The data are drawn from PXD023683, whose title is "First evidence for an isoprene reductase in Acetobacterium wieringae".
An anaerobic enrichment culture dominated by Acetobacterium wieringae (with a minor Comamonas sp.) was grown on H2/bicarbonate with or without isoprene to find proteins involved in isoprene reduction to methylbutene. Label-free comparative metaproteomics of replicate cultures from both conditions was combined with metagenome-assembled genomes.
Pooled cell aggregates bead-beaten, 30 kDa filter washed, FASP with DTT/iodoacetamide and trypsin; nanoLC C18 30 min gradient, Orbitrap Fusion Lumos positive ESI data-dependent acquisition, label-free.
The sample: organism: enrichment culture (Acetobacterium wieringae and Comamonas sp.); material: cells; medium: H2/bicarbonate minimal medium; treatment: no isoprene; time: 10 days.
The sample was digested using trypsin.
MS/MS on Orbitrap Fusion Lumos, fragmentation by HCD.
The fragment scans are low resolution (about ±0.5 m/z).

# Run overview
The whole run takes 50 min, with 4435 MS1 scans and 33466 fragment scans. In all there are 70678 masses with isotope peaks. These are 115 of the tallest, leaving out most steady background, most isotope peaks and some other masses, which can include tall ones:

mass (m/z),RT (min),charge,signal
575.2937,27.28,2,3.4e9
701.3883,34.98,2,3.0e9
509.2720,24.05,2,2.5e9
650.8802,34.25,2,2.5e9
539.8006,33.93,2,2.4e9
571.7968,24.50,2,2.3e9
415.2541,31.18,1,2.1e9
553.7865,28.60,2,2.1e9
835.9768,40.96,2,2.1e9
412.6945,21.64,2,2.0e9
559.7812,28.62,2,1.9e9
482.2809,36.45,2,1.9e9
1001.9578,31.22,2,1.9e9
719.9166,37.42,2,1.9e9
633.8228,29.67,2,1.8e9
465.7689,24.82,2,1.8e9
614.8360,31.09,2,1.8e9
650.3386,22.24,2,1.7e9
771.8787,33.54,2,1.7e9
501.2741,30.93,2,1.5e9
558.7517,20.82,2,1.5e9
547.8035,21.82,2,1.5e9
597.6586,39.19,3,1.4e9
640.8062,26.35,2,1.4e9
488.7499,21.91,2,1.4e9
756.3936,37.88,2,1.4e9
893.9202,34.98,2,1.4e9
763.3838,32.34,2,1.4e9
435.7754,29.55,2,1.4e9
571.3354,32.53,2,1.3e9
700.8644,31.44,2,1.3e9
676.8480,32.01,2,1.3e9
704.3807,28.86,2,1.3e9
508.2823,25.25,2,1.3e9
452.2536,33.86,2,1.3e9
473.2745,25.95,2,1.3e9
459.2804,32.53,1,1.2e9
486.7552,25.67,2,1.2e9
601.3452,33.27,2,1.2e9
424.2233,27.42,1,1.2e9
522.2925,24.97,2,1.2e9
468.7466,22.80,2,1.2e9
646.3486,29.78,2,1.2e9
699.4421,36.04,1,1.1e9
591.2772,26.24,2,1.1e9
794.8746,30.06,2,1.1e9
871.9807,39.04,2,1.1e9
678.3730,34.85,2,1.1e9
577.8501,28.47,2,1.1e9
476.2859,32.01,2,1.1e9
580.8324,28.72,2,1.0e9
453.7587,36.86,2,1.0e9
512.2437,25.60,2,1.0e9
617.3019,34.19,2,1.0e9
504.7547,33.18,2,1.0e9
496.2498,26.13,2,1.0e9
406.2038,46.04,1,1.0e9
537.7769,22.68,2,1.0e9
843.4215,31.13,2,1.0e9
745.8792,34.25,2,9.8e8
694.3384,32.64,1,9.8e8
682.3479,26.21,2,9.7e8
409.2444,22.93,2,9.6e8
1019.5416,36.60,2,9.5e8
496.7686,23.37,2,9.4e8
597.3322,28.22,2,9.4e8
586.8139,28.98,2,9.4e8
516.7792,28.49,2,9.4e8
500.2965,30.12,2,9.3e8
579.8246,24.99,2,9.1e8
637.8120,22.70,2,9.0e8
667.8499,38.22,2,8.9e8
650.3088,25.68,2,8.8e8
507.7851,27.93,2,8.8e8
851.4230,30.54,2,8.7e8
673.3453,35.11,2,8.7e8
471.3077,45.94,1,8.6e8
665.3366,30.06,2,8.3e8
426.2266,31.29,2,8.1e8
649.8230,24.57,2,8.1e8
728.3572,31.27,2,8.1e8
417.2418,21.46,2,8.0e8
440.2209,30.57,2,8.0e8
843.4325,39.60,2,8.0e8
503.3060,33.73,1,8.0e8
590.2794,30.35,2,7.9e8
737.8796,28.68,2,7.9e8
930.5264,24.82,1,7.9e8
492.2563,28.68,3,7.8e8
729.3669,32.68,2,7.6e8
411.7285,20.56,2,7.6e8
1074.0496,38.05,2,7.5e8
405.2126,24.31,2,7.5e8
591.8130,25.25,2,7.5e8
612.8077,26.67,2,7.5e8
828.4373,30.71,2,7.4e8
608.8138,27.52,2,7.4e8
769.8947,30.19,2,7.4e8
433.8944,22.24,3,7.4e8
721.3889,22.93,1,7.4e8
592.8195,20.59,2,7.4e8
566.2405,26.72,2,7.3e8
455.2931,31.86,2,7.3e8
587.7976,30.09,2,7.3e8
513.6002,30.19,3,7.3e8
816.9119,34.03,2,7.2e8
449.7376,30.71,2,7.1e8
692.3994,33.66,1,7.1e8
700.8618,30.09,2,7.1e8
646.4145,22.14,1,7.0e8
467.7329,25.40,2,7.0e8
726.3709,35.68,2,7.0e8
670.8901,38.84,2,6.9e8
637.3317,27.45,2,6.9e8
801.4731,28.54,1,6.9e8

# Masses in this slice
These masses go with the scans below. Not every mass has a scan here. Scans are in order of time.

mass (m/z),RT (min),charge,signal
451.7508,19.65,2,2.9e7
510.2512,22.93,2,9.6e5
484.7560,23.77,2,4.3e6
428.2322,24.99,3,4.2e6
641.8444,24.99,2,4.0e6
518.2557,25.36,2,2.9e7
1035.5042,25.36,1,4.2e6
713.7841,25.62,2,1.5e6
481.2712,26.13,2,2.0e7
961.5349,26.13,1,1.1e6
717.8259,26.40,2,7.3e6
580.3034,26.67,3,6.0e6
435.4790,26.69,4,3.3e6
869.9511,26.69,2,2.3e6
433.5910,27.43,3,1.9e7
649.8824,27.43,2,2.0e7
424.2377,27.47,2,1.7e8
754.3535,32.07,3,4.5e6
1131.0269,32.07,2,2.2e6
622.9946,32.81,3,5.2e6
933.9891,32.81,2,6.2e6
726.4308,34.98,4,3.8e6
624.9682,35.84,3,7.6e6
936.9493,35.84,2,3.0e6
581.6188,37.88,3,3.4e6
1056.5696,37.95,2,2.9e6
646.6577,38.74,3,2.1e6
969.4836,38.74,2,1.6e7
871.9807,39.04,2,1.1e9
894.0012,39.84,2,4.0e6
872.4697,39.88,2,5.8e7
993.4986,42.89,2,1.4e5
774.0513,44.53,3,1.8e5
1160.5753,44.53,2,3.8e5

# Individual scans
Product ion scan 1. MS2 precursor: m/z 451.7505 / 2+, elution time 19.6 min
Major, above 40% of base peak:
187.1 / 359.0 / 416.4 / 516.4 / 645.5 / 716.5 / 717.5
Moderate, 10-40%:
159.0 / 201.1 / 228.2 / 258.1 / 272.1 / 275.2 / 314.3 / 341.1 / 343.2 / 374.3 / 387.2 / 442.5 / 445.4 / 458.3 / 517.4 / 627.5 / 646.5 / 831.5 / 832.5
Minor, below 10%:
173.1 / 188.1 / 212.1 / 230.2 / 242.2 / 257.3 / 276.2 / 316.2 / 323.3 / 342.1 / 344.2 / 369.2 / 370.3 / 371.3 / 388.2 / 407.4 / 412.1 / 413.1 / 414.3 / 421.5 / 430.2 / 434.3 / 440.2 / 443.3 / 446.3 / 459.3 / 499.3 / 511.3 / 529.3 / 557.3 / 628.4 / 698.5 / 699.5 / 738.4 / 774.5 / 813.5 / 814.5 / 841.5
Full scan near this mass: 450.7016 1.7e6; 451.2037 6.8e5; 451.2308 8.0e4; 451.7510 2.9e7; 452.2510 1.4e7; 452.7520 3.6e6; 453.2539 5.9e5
Sequence: ADAEAAVKK - secure
What each peak is:
  159.0 a2
  187.1 b2
  230.2 a3
  257.3 y2-H2O
  258.1 b3
  275.2 y2
  314.3 y6-H2O++
  323.3 y6++
  359.0 y7++
  369.2 b4-H2O
  374.3 y3
  387.2 b4
  388.2 b4 13C
  416.4 y8++
  430.2 a5
  440.2 b5-H2O
  445.4 y4
  446.3 y4 13C
  458.3 b5
  459.3 b5 13C
  499.3 y5-NH3
  511.3 b6-H2O
  516.4 y5
  517.4 y5 13C
  529.3 b6
  627.5 y6-H2O
  645.5 y6
  646.5 y6 13C
  698.5 y7-H2O
  716.5 y7
  717.5 y7 13C
  738.4 b8-H2O
  813.5 y8-H2O
  831.5 y8
  832.5 y8 13C

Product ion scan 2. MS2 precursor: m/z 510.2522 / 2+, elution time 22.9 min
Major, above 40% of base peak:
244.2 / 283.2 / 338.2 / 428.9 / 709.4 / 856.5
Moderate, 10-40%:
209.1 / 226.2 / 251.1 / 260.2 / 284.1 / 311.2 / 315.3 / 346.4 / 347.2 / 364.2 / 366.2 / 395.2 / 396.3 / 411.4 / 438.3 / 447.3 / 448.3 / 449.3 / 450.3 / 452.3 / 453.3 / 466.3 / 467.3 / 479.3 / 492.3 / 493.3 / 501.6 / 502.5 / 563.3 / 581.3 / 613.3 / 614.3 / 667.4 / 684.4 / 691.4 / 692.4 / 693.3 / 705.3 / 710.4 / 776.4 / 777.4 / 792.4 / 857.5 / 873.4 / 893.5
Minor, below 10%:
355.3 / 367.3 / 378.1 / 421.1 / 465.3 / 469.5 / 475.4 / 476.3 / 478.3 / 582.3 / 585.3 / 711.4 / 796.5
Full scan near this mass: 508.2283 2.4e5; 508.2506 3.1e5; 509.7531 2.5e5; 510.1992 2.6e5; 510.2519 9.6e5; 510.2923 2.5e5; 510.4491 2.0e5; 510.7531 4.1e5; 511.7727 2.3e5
Sequence: YFQEHAPK - secure
What each peak is:
  226.2 y2-H2O
  244.2 y2
  283.2 a2
  311.2 b2
  315.3 y3
  355.3 y6++
  428.9 y7++
  452.3 y4
  501.6 p-H2O++
  563.3 y5-H2O
  581.3 y5
  582.3 y5 13C
  691.4 y6-H2O
  692.4 y6-NH3
  693.3 y6-NH3 13C
  705.3 b5
  709.4 y6
  710.4 y6 13C
  776.4 b6
  856.5 y7
  857.5 y7 13C
  873.4 b7

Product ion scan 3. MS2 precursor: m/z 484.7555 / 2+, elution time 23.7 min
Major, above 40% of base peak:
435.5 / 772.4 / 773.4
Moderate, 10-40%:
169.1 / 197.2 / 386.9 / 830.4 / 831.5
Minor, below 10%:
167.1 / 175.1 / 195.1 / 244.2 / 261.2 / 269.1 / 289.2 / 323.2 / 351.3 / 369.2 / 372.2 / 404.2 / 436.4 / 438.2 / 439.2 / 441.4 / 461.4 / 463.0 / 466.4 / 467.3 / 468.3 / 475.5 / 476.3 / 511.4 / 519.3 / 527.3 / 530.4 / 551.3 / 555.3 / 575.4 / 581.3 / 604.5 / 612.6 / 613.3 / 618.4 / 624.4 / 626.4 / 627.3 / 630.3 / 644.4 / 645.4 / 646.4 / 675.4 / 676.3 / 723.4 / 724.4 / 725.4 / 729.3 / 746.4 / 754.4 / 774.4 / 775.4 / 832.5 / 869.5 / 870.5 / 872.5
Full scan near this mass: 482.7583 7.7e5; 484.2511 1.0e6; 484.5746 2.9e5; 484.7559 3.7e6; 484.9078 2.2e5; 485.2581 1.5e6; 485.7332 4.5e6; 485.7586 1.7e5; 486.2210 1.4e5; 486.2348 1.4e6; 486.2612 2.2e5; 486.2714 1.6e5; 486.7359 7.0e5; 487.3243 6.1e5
Sequence: VPPGVDDAAK - secure
What each peak is:
  169.1 a2
  197.2 b2
  289.2 y3
  323.2 a4
  351.3 b4
  386.9 y8++
  404.2 y4
  435.5 y9++
  519.3 y5
  618.4 y6
  675.4 y7
  676.3 y7 13C
  723.4 a8
  754.4 y8-H2O
  772.4 y8
  773.4 y8 13C
  869.5 y9
  870.5 y9 13C

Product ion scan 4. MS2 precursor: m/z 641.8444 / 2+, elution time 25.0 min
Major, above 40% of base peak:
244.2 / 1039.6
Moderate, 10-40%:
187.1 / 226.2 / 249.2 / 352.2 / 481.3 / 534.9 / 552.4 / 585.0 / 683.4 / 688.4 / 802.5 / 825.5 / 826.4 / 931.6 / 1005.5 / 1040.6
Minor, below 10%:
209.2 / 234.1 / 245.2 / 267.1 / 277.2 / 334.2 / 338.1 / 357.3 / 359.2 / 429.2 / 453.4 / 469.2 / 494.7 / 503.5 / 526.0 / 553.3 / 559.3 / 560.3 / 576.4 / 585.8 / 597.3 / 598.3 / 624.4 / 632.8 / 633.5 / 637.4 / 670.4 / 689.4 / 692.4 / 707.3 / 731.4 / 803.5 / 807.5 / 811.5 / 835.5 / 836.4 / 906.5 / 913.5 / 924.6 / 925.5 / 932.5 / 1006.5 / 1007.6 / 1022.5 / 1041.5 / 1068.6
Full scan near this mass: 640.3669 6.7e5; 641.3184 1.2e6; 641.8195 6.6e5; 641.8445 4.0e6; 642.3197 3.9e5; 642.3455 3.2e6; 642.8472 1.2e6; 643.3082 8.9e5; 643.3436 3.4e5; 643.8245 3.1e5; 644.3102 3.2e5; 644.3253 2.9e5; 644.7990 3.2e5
Sequence: TLHEAMKIDPK - secure
What each peak is:
  187.1 a2
  226.2 y2-H2O
  244.2 y2
  334.2 b3-H2O
  352.2 b3
  359.2 y3
  453.4 a4
  481.3 b4
  526.0 y9-H2O++
  534.9 y9++
  552.4 b5
  553.3 b5 13C
  632.8 p-H2O++
  683.4 b6
  731.4 y6
  802.5 y7
  803.5 y7 13C
  811.5 b7
  906.5 b8-H2O
  913.5 y8-H2O
  924.6 b8
  931.6 y8
  932.5 y8 13C
  1022.5 b9-NH3
  1039.6 b9
  1040.6 b9 13C
  1068.6 y9

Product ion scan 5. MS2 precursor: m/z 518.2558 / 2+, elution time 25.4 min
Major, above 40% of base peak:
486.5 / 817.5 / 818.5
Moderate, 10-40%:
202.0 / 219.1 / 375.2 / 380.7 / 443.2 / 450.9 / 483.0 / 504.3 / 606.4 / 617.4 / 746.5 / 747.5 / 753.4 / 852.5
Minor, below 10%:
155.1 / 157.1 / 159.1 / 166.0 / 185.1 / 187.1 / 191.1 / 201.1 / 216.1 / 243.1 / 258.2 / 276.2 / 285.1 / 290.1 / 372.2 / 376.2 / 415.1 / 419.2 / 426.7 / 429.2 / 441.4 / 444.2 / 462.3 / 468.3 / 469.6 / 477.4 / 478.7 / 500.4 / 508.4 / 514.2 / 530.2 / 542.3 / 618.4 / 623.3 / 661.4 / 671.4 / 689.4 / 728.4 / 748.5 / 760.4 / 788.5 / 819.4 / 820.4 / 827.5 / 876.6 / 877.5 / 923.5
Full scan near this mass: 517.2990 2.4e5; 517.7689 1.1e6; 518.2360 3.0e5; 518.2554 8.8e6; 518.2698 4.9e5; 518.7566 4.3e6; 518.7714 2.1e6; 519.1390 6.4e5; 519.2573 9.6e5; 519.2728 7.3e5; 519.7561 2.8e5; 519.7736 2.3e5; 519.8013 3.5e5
Sequence: AM[+15.9949]AEIEVEK - secure
What each peak is:
  191.1 a2
  201.1 b2-H2O
  202.0 b2-NH3
  219.1 b2
  258.2 y2-H2O
  276.2 y2
  290.1 b3
  375.2 y3
  376.2 y3 13C
  419.2 b4
  483.0 y8++
  504.3 y4
  514.2 b5-H2O
  617.4 y5
  618.4 y5 13C
  661.4 b6
  728.4 y6-H2O
  746.5 y6
  747.5 y6 13C
  760.4 b7
  817.5 y7
  818.5 y7 13C

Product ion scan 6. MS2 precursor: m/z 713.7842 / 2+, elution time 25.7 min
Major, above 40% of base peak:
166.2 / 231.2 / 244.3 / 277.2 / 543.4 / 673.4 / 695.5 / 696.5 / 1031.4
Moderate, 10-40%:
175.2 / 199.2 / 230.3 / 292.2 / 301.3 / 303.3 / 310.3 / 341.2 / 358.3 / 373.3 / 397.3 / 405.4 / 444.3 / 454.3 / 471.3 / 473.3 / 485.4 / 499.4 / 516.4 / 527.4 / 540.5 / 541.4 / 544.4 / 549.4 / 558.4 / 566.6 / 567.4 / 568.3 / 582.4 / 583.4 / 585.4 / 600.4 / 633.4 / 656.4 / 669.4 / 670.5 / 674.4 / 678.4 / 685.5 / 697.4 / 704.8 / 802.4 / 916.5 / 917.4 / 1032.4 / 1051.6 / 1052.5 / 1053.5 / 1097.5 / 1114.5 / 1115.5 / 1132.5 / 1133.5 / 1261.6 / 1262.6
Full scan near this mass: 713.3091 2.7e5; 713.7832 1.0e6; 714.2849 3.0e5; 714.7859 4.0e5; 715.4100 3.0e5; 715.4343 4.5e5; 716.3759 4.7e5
Sequence: KEDANDENDTEF - secure
What each peak is:
  166.2 y1
  230.3 a2
  277.2 y2-H2O
  373.3 b3
  444.3 b4
  516.4 b9++
  558.4 b5
  656.4 b6-NH3
  673.4 b6
  704.8 p-H2O++
  802.4 b7
  916.5 b8
  917.4 b8 13C
  1031.4 b9
  1032.4 b9 13C
  1114.5 b10-H2O
  1132.5 b10
  1133.5 b10 13C
  1261.6 b11
  1262.6 b11 13C

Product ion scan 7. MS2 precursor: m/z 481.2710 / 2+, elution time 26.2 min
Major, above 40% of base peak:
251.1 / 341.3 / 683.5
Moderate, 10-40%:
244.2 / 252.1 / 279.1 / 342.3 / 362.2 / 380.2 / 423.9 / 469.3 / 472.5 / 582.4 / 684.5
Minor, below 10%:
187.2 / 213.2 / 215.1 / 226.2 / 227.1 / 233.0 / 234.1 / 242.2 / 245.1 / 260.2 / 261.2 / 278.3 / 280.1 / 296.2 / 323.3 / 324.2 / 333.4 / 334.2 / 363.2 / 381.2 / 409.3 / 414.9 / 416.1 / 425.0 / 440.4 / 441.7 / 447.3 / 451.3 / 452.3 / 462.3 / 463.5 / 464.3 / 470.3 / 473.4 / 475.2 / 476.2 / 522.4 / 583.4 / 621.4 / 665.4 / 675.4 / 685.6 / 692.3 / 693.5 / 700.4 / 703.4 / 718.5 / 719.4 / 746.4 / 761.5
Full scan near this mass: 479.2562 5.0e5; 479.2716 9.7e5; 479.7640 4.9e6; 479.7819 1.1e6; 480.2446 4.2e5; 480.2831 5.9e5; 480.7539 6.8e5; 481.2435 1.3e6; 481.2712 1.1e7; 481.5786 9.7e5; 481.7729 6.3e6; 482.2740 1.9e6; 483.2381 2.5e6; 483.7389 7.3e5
Sequence: DYTIKPPK - secure
What each peak is:
  226.2 y2-H2O
  244.2 y2
  251.1 a2
  279.1 b2
  323.3 y3-H2O
  333.4 y6-H2O++
  341.3 y3
  362.2 b3-H2O
  363.2 b3-H2O 13C
  380.2 b3
  381.2 b3 13C
  423.9 y7++
  469.3 y4
  470.3 y4 13C
  472.5 p-H2O++
  475.2 b4-H2O
  582.4 y5
  583.4 y5 13C
  621.4 b5
  665.4 y6-H2O
  683.5 y6
  684.5 y6 13C
  700.4 b6-H2O
  718.5 b6
  719.4 b6 13C

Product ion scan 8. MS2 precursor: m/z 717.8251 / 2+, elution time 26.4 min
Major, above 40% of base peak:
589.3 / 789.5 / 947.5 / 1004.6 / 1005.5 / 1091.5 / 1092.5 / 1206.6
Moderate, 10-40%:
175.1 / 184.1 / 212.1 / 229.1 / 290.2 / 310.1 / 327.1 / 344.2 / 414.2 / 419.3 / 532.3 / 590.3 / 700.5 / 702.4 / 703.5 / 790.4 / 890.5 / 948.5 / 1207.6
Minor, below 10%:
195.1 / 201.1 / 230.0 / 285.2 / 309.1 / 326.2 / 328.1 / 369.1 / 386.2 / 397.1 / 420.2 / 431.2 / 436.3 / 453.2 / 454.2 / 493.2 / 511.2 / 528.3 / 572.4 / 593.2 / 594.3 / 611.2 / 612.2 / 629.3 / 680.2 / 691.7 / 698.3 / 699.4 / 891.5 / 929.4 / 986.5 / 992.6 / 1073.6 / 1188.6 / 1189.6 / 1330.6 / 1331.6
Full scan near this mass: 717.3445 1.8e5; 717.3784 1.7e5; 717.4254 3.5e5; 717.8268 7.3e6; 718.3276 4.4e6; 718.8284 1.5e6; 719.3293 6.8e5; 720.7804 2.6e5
Sequence: NNDSGGTSIGIEDR - secure
What each peak is:
  175.1 y1
  201.1 a2
  212.1 b2-NH3
  229.1 b2
  290.2 y2
  326.2 b3-H2O
  327.1 b3-NH3
  344.2 b3
  386.2 y7-H2O++
  414.2 b4-NH3
  419.3 y3
  420.2 y3 13C
  431.2 b4
  528.3 b6-NH3
  532.3 y4
  572.4 y5-NH3
  589.3 y5
  590.3 y5 13C
  629.3 b7-NH3
  702.4 y6
  703.5 y6 13C
  789.5 y7
  790.4 y7 13C
  890.5 y8
  891.5 y8 13C
  929.4 y9-H2O
  947.5 y9
  948.5 y9 13C
  986.5 y10-H2O
  1004.6 y10
  1005.5 y10 13C
  1073.6 y11-H2O
  1091.5 y11
  1092.5 y11 13C
  1188.6 y12-H2O
  1206.6 y12
  1207.6 y12 13C

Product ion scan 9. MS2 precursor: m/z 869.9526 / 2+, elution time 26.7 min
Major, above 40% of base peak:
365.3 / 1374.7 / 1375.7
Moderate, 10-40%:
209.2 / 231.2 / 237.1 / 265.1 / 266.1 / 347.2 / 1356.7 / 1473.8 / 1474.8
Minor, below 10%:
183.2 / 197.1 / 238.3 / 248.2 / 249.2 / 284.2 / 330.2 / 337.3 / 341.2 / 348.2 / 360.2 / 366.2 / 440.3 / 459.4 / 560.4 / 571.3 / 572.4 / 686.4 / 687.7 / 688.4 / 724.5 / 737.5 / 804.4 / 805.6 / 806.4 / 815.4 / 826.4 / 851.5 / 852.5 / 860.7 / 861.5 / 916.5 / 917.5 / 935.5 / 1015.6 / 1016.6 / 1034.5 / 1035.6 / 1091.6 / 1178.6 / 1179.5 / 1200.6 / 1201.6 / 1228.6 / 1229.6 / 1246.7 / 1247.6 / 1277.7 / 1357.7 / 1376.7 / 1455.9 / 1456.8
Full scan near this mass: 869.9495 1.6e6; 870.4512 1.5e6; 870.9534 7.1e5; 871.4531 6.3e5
Sequence: KHVPVYVTEDMVGHK - secure
What each peak is:
  248.2 b2-H2O
  249.2 b2-NH3
  266.1 b2
  284.2 y2
  337.3 a3
  341.2 y3
  347.2 b3-H2O
  365.3 b3
  366.2 b3 13C
  440.3 y4
  571.3 y5
  572.4 y5 13C
  686.4 y6
  724.5 b6
  737.5 y13++
  815.4 y7
  916.5 y8
  917.5 y8 13C
  1015.6 y9
  1016.6 y9 13C
  1178.6 y10
  1179.5 y10 13C
  1277.7 y11
  1356.7 y12-H2O
  1374.7 y12
  1375.7 y12 13C
  1473.8 y13
  1474.8 y13 13C

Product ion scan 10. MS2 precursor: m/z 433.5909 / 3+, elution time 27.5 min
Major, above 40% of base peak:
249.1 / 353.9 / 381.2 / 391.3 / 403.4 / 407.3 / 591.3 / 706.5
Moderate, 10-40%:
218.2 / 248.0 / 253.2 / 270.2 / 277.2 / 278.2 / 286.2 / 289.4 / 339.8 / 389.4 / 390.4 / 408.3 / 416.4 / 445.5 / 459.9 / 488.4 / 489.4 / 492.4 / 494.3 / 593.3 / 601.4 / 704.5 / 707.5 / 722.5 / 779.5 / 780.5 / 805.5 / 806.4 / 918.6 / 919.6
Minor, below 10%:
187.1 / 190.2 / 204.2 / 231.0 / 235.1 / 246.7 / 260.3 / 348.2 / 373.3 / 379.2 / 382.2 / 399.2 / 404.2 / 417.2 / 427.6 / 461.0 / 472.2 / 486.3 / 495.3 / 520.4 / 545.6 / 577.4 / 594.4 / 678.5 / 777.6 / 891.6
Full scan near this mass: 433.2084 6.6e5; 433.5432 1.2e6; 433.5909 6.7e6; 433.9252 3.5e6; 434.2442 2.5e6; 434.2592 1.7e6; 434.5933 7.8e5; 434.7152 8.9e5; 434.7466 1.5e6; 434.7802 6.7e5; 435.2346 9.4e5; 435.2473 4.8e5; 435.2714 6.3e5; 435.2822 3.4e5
Sequence: LRHIGEVLYAK - secure
What each peak is:
  204.2 b3++
  218.2 y2
  253.2 b2-NH3
  270.2 b2
  289.4 b5++
  353.9 b6++
  381.2 y3
  382.2 y3 13C
  403.4 b7++
  407.3 b3
  408.3 b3 13C
  427.6 p-H2O+++
  459.9 b8++
  492.4 a4
  494.3 y4
  495.3 y4 13C
  520.4 b4
  577.4 b5
  593.3 y5 or y10++
  706.5 b6
  707.5 b6 13C
  722.5 y6
  779.5 y7
  780.5 y7 13C
  805.5 b7
  806.4 b7 13C
  918.6 b8
  919.6 b8 13C

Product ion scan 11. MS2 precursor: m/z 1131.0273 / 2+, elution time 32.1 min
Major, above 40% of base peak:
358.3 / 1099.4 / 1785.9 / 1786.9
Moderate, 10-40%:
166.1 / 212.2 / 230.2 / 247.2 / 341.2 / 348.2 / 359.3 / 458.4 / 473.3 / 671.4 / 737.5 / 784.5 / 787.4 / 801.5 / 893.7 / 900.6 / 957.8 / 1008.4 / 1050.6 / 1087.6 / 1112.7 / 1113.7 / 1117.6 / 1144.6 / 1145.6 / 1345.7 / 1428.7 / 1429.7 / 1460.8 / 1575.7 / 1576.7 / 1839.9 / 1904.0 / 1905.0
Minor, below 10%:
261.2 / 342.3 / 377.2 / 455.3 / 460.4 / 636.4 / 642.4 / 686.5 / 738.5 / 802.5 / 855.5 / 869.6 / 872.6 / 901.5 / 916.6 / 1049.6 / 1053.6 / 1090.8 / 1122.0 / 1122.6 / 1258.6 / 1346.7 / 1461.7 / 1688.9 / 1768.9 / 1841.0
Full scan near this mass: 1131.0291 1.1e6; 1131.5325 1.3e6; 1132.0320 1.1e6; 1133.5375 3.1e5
Sequence: VM[+15.9949]TKPIDDSNPFYTYDPNK - secure
What each peak is:
  247.2 b2
  261.2 y2
  341.2 y3-NH3
  348.2 b3
  358.3 y3
  359.3 y3 13C
  455.3 y4-H2O
  458.4 b4-H2O
  473.3 y4
  636.4 y5
  686.5 b6
  737.5 y6
  738.5 y6 13C
  784.5 b7-NH3
  801.5 b7
  802.5 b7 13C
  893.7 y15++
  900.6 y7
  901.5 y7 13C
  916.6 b8
  957.8 y16++
  1008.4 y17++
  1117.6 b10
  1144.6 y9
  1145.6 y9 13C
  1258.6 y10
  1345.7 y11
  1346.7 y11 13C
  1460.8 y12
  1461.7 y12 13C
  1575.7 y13
  1576.7 y13 13C
  1688.9 y14
  1768.9 y15-NH3
  1785.9 y15
  1786.9 y15 13C
  1904.0 b16
  1905.0 b16 13C

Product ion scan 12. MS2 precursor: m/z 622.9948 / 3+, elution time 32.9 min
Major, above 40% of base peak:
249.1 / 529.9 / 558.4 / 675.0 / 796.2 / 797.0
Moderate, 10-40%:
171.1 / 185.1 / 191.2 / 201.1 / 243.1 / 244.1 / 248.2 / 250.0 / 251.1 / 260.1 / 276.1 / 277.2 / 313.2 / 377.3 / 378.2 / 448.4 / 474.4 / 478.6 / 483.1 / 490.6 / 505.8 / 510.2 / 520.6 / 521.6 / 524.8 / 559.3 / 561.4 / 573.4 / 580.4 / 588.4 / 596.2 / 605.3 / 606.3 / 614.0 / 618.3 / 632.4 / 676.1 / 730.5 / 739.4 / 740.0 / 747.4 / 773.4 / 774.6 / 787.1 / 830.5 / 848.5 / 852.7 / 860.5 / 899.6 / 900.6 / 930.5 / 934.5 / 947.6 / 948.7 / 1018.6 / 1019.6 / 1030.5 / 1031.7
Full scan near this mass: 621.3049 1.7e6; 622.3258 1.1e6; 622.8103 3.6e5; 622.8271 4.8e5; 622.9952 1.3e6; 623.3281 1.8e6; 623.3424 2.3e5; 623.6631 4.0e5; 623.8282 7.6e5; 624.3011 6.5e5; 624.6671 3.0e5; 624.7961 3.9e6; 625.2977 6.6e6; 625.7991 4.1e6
Sequence: YIIESDKASLDALAETK - secure
What each peak is:
  248.2 y2
  249.1 a2
  277.2 b2
  377.3 y3
  448.4 y4
  474.4 y9++
  561.4 y5
  588.4 b5-H2O
  606.3 b5
  618.3 b11++
  632.4 y6
  675.0 y13++
  739.4 y14++
  747.4 y7
  796.2 y15++
  852.7 y16++
  860.5 y8
  930.5 y9-NH3
  947.6 y9
  948.7 y9 13C
  1018.6 y10
  1019.6 y10 13C

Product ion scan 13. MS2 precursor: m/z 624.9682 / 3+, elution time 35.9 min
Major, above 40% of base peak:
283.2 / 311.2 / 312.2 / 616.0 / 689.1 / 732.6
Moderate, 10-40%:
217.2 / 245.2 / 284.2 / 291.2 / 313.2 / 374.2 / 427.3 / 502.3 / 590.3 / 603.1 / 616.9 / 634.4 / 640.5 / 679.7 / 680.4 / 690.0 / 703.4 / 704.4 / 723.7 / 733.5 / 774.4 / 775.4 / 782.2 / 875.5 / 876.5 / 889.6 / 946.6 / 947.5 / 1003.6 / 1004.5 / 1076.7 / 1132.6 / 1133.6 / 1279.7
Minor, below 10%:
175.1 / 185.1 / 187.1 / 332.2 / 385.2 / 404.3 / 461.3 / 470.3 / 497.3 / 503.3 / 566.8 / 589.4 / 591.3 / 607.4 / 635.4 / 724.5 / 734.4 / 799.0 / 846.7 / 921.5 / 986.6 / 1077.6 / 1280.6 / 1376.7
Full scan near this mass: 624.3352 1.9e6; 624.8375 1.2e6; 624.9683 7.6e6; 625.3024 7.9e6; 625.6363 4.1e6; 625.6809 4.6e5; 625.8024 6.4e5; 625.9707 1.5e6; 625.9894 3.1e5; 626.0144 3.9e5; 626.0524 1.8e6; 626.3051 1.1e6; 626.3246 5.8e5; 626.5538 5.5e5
Sequence: YFVSPFEQTALYDHR - secure
What each peak is:
  175.1 y1
  283.2 a2
  311.2 b2
  312.2 y2
  427.3 y3
  497.3 b4
  502.3 y8++
  566.8 y9++
  590.3 y4
  591.3 y4 13C
  640.5 y10++
  689.1 y11++
  703.4 y5
  704.4 y5 13C
  732.6 y12++
  774.4 y6
  775.4 y6 13C
  782.2 y13++
  846.7 y14-H2O++
  875.5 y7
  876.5 y7 13C
  986.6 y8-NH3
  1003.6 y8
  1004.5 y8 13C
  1132.6 y9
  1133.6 y9 13C
  1279.7 y10
  1280.6 y10 13C
  1376.7 y11

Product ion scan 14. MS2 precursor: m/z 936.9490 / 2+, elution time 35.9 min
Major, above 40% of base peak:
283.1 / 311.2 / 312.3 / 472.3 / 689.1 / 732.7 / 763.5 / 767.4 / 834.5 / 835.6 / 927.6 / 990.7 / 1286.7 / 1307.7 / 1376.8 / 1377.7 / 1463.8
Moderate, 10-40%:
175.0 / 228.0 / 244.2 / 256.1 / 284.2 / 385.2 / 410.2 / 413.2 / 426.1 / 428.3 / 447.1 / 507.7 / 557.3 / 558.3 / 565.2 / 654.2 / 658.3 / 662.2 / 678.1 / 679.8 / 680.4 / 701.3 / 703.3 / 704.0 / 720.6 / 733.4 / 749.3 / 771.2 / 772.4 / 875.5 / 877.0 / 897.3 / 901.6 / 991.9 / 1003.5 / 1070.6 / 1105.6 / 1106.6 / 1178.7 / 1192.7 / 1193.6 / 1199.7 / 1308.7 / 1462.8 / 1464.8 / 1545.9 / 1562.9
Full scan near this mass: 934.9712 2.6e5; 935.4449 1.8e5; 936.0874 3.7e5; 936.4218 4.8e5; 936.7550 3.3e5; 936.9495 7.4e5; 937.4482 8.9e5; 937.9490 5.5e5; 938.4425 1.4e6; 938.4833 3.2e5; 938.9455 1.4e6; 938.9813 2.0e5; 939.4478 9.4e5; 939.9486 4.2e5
Same neutral mass as scan 13, in a different charge state and at about the same time. The peaks in common include scan 13's y1, y2, y5, y7, y8, y11, y11++ and y12++.
Sequence: YFVSPFEQTALYDHR - secure
What each peak is:
  175.0 y1
  283.1 a2
  311.2 b2
  312.3 y2
  410.2 b3 or y3-NH3
  689.1 y11++
  703.3 y5
  732.7 y12++
  875.5 y7
  1003.5 y8
  1376.8 y11
  1377.7 y11 13C
  1463.8 y12
  1464.8 y12 13C
  1562.9 y13

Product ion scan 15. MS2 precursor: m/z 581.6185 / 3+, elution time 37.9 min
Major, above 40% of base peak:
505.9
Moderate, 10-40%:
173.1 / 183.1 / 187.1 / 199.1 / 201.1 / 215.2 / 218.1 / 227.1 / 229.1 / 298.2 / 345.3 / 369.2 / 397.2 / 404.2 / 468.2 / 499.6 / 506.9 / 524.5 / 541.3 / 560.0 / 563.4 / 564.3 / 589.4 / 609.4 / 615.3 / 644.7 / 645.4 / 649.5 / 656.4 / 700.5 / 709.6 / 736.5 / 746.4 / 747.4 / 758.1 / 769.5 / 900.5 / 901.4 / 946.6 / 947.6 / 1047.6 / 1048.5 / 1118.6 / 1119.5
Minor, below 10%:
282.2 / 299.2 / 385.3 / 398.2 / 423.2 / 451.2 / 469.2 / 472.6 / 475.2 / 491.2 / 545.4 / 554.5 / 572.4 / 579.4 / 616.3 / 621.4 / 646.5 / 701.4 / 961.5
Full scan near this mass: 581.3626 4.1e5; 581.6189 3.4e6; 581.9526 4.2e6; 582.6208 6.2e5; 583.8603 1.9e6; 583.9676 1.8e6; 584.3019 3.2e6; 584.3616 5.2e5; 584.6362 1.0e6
Sequence: LDPEAVAFMLDHGEAK - secure
What each peak is:
  201.1 a2 or y2-NH3
  218.1 y2
  229.1 b2
  298.2 a3
  385.3 y7++
  404.2 y4
  505.9 y14+++
  524.5 y9++
  541.3 y5
  560.0 y10++
  609.4 y11++
  656.4 y6
  709.6 y13++
  758.1 y14++
  769.5 y7
  900.5 y8
  1047.6 y9
  1048.5 y9 13C
  1118.6 y10
  1119.5 y10 13C

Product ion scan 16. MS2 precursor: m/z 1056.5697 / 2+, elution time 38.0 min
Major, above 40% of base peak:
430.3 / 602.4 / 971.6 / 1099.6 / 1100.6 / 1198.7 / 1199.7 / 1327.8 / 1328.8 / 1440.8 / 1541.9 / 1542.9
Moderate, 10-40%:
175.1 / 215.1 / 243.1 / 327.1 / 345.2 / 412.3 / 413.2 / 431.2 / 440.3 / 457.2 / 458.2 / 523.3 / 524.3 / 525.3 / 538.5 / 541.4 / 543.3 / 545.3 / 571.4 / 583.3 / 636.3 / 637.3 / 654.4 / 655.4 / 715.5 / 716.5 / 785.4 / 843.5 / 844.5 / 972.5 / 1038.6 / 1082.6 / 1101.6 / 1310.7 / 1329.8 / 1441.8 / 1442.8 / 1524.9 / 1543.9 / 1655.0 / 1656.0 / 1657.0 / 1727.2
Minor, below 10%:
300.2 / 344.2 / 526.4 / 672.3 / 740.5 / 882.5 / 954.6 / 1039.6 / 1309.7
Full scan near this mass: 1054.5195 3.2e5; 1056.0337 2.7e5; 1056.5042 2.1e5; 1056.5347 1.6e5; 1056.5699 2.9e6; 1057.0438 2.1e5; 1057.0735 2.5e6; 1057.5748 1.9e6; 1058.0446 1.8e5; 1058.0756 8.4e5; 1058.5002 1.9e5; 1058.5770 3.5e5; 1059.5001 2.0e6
Sequence: LEGSALTLEVQQQLGDGVVR - secure
What each peak is:
  175.1 y1
  215.1 a2
  243.1 b2
  300.2 b3
  412.3 y4-H2O
  430.3 y4
  431.2 y4 13C
  440.3 b5-H2O
  458.2 b5
  541.4 y10-H2O++
  543.3 a6
  545.3 y5
  571.4 b6
  602.4 y6
  654.4 b7-H2O
  672.3 b7
  715.5 y7
  716.5 y7 13C
  785.4 b8
  843.5 y8
  954.6 y9-NH3
  971.6 y9
  972.5 y9 13C
  1082.6 y10-NH3
  1099.6 y10
  1100.6 y10 13C
  1198.7 y11
  1199.7 y11 13C
  1309.7 y12-H2O
  1310.7 y12-NH3
  1327.8 y12
  1328.8 y12 13C
  1440.8 y13
  1441.8 y13 13C
  1524.9 y14-NH3
  1541.9 y14
  1542.9 y14 13C
  1655.0 y15
  1656.0 y15 13C

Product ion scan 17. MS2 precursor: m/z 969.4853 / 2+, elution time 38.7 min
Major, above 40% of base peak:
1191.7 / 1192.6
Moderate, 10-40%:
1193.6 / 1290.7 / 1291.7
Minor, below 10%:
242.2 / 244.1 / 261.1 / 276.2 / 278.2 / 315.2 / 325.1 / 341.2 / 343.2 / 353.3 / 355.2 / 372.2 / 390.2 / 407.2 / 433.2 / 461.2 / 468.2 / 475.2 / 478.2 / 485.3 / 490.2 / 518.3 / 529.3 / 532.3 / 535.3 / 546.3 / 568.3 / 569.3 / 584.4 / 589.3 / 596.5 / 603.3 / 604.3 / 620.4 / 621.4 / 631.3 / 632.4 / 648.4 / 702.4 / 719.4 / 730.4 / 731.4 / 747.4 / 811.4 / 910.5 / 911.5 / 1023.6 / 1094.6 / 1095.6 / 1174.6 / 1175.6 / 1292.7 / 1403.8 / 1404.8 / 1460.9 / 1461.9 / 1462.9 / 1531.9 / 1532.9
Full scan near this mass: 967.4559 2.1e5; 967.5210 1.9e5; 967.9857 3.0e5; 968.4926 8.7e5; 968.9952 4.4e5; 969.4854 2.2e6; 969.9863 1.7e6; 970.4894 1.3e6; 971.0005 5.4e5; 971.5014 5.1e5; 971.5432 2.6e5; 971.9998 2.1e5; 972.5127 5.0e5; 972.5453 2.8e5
Sequence: YNEAGLVPAIVQDYETR - secure
What each peak is:
  261.1 b2-NH3
  276.2 y2
  278.2 b2
  390.2 b3-NH3
  407.2 b3
  461.2 b4-NH3
  518.3 b5-NH3
  535.3 b5
  568.3 y4
  569.3 y4 13C
  596.5 y10++
  620.4 a6
  631.3 b6-NH3
  632.4 b6-NH3 13C
  648.4 b6
  702.4 y12++
  730.4 b7-NH3
  731.4 b7-NH3 13C
  747.4 b7
  811.4 y6
  910.5 y7
  911.5 y7 13C
  1023.6 y8
  1094.6 y9
  1095.6 y9 13C
  1174.6 y10-NH3
  1175.6 y10-NH3 13C
  1191.7 y10
  1192.6 y10 13C
  1290.7 y11
  1291.7 y11 13C
  1403.8 y12
  1460.9 y13
  1461.9 y13 13C
  1531.9 y14
  1532.9 y14 13C

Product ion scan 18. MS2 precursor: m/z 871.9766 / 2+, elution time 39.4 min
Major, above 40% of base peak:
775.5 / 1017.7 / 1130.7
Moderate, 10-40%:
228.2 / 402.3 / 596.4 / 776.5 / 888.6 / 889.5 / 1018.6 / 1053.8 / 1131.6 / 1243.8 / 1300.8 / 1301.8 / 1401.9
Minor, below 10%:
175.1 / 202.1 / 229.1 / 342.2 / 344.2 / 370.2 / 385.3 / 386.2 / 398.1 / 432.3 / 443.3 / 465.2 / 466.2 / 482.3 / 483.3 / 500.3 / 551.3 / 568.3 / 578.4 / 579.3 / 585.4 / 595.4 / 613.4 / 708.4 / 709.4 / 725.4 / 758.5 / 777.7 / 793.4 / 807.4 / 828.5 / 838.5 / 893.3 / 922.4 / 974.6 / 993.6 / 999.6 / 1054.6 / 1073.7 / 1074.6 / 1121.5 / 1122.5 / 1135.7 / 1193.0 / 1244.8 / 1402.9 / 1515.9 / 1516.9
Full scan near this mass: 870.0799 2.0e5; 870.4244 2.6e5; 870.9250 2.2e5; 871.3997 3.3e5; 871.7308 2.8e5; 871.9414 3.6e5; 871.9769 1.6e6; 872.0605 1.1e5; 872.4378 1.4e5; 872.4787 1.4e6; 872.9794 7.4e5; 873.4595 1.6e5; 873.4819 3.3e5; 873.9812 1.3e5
Sequence: INNTGLLEIPMGTTLR - secure
What each peak is:
  175.1 y1
  228.2 b2
  342.2 b3
  443.3 b4
  482.3 b5-H2O
  483.3 b5-NH3
  500.3 b5
  585.4 a6
  595.4 b6-H2O
  596.4 b6-NH3
  613.4 b6
  708.4 b7-H2O
  775.5 y7
  776.5 y7 13C
  838.5 b8-NH3
  888.6 y8
  889.5 y8 13C
  999.6 y9-H2O
  1017.7 y9
  1018.6 y9 13C
  1130.7 y10
  1131.6 y10 13C
  1243.8 y11
  1244.8 y11 13C
  1300.8 y12
  1301.8 y12 13C
  1401.9 y13
  1402.9 y13 13C
  1515.9 y14
  1516.9 y14 13C

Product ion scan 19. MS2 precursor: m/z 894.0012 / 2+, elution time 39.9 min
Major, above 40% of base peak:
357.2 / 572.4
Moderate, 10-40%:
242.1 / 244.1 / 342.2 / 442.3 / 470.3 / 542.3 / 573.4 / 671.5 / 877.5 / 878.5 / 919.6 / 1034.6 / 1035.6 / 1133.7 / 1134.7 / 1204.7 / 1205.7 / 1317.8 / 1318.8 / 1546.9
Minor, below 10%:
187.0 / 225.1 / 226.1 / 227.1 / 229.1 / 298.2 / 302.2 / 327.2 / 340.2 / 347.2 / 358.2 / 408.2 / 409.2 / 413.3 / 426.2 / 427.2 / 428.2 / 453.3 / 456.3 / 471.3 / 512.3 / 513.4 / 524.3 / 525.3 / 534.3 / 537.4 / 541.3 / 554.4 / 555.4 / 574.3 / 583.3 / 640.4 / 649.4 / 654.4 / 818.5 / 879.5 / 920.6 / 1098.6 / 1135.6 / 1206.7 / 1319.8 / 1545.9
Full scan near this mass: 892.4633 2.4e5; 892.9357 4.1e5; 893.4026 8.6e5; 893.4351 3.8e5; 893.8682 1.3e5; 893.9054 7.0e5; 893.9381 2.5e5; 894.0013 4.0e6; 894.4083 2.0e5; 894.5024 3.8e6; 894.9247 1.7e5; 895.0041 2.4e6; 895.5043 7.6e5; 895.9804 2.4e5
Sequence: IQDLLAVDTFVPQTVK - secure
What each peak is:
  225.1 b2-NH3
  242.1 b2
  340.2 b3-NH3
  347.2 y3
  357.2 b3
  358.2 b3 13C
  442.3 a4
  453.3 b4-NH3
  470.3 b4
  471.3 b4 13C
  554.4 y5-H2O
  555.4 a5 or y5-NH3
  572.4 y5
  573.4 y5 13C
  583.3 b5
  671.5 y6
  818.5 y7
  919.6 y8
  920.6 y8 13C
  1034.6 y9
  1035.6 y9 13C
  1098.6 b10-H2O
  1133.7 y10
  1134.7 y10 13C
  1204.7 y11
  1205.7 y11 13C
  1317.8 y12
  1318.8 y12 13C
  1545.9 y14
  1546.9 y14 13C

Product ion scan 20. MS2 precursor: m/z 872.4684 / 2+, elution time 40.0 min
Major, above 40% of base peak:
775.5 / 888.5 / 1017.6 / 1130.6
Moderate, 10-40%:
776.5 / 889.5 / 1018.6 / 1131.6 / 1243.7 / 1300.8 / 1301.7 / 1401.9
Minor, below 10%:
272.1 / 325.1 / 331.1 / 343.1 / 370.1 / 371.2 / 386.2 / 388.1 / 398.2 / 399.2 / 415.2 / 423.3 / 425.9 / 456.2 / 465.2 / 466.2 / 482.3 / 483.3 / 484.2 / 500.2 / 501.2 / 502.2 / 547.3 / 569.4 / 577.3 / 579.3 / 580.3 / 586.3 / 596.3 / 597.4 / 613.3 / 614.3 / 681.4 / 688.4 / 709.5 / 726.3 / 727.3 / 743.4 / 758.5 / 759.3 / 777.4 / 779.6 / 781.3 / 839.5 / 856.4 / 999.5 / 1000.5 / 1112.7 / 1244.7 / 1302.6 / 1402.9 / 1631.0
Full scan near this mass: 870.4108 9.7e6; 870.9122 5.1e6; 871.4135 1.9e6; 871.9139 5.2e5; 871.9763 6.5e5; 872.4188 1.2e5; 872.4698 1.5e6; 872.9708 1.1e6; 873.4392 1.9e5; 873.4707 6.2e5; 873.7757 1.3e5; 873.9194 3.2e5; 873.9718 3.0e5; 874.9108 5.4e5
Against scan 18, this peptide measures about 0.98 Da heavier. Recurring here: that scan's y7, y8, y9, y10, y11, y12 and y13.
Sequence: INN[+0.9840]TGLLEIPMGTTLR - uncertain; IN[+0.9840]NTGLLEIPMGTTLR - uncertain
These differ only in where the modification sits.
What each peak is for the first candidate:
  325.1 b3-H2O
  343.1 b3
  483.3 b5-H2O
  484.2 b5-NH3
  501.2 b5
  502.2 b5 13C
  547.3 y5
  586.3 a6
  596.3 b6-H2O
  597.4 b6-NH3
  614.3 b6
  709.5 b7-H2O
  758.5 y7-NH3
  775.5 y7
  776.5 y7 13C
  839.5 b8-NH3
  856.4 b8
  888.5 y8
  889.5 y8 13C
  999.5 y9-H2O
  1017.6 y9
  1018.6 y9 13C
  1112.7 y10-H2O
  1130.6 y10
  1131.6 y10 13C
  1243.7 y11
  1244.7 y11 13C
  1300.8 y12
  1301.7 y12 13C
  1401.9 y13
  1402.9 y13 13C
  1631.0 y15

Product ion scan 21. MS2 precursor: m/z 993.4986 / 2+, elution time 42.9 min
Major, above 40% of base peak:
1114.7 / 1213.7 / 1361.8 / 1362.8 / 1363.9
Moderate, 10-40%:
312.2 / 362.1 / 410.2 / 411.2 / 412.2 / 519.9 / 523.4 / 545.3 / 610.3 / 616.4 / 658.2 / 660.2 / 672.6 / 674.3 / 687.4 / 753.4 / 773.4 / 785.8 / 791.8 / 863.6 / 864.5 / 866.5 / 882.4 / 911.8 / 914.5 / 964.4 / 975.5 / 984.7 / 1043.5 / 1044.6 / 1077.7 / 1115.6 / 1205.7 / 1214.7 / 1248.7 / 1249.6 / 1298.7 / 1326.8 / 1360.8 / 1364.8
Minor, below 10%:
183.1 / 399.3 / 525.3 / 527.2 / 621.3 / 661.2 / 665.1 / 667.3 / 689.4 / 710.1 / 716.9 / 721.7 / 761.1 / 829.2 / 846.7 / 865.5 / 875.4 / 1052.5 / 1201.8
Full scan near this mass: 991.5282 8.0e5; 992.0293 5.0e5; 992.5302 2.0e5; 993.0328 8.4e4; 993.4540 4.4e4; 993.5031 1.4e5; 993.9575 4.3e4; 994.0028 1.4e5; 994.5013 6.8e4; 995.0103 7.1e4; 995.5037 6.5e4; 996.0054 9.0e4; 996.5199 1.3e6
Sequence: VDMDAQLVAENIAAQLER - probable
What each peak is:
  545.3 y4
  616.4 y5
  660.2 b6
  687.4 y6
  773.4 b7
  914.5 y8
  984.7 p-H2O++
  1043.5 y9
  1044.6 y9 13C
  1114.7 y10
  1115.6 y10 13C
  1213.7 y11
  1214.7 y11 13C
  1326.8 y12

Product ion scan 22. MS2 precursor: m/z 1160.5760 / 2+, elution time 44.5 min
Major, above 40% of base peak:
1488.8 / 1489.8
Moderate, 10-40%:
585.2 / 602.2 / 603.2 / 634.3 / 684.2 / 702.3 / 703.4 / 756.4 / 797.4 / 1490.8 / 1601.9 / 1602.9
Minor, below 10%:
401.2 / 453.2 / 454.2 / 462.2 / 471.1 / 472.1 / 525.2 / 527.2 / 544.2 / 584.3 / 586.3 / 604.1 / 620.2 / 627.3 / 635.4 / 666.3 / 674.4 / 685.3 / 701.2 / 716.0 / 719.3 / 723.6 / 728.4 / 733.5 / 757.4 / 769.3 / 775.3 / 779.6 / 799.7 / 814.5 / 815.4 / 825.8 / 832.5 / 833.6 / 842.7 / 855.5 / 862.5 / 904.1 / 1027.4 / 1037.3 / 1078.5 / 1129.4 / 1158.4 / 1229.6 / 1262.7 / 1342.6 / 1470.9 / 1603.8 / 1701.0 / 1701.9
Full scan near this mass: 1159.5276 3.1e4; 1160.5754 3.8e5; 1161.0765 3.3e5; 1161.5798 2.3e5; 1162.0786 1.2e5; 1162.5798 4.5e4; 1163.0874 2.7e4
Sequence: SNEGTMVLPEALTDEVTAMALK - probable
What each peak is:
  462.2 y4
  471.1 b5-H2O
  602.2 b6-H2O
  603.2 b6-NH3
  604.1 b6-NH3 13C
  620.2 b6
  634.3 y6
  635.4 y6 13C
  701.2 b7-H2O
  702.3 b7-NH3
  703.4 b7-NH3 13C
  719.3 b7
  733.5 y7
  814.5 b8-H2O
  815.4 b8-NH3
  832.5 b8
  862.5 y8
  1078.5 y10
  1129.4 b11
  1262.7 y12
  1470.9 y14-H2O
  1488.8 y14
  1489.8 y14 13C
  1601.9 y15
  1602.9 y15 13C
  1701.0 y16

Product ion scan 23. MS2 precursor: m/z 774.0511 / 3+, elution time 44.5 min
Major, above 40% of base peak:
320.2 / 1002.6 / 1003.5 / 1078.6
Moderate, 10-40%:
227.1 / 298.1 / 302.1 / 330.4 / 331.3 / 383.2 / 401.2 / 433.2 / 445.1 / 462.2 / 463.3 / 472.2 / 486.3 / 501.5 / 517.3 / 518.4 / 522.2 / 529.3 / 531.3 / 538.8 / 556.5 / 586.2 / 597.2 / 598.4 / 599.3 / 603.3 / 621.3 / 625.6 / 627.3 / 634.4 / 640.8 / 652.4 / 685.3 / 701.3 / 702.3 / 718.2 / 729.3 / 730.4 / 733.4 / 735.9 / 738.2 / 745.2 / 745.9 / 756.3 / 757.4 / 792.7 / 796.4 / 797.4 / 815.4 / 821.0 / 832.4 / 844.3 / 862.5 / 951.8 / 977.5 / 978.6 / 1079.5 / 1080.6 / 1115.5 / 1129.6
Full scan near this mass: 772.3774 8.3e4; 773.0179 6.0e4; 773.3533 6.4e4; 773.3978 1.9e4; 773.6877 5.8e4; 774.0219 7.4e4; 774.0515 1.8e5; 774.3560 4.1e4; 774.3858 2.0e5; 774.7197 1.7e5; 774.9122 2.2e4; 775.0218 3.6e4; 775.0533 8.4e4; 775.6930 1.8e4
The same neutral mass as scan 22, in a different charge state and at about the same time. The peaks in common include scan 22's b8, b11, y4, y6, y7, y8 and y10.
Sequence: SNEGTMVLPEALTDEVTAMALK - probable
What each peak is:
  331.3 y3
  462.2 y4
  472.2 b5-NH3
  634.4 y6
  701.3 b7-H2O
  702.3 b7-NH3
  733.4 y7
  745.2 y14++
  815.4 b8-NH3
  832.4 b8
  862.5 y8
  977.5 y9
  978.6 y9 13C
  1078.6 y10
  1079.5 y10 13C
  1129.6 b11

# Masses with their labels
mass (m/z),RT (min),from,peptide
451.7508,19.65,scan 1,ADAEAAVKK
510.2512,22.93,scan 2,YFQEHAPK
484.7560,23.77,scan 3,VPPGVDDAAK
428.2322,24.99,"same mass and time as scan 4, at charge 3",TLHEAMKIDPK
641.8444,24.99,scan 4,TLHEAMKIDPK
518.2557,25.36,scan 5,AM[+15.9949]AEIEVEK
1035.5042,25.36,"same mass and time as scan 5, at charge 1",AM[+15.9949]AEIEVEK
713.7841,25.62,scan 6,KEDANDENDTEF
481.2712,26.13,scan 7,DYTIKPPK
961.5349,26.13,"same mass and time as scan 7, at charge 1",DYTIKPPK
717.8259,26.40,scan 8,NNDSGGTSIGIEDR
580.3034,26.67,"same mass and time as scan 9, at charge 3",KHVPVYVTEDMVGHK
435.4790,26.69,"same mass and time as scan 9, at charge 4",KHVPVYVTEDMVGHK
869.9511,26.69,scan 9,KHVPVYVTEDMVGHK
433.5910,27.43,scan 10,LRHIGEVLYAK
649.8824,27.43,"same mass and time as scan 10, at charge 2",LRHIGEVLYAK
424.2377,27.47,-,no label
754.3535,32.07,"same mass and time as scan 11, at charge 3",VM[+15.9949]TKPIDDSNPFYTYDPNK
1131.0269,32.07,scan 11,VM[+15.9949]TKPIDDSNPFYTYDPNK
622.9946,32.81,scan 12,YIIESDKASLDALAETK
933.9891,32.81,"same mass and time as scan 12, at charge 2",YIIESDKASLDALAETK
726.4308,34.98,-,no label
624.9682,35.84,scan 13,YFVSPFEQTALYDHR
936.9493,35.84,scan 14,YFVSPFEQTALYDHR
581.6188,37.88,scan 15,LDPEAVAFMLDHGEAK
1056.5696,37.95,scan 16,LEGSALTLEVQQQLGDGVVR
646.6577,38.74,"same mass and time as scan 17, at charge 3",YNEAGLVPAIVQDYETR
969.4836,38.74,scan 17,YNEAGLVPAIVQDYETR
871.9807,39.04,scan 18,INNTGLLEIPMGTTLR
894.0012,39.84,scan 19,IQDLLAVDTFVPQTVK
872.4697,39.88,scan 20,INN[+0.9840]TGLLEIPMGTTLR (site uncertain)
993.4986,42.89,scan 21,VDMDAQLVAENIAAQLER
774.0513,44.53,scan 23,SNEGTMVLPEALTDEVTAMALK
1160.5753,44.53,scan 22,SNEGTMVLPEALTDEVTAMALK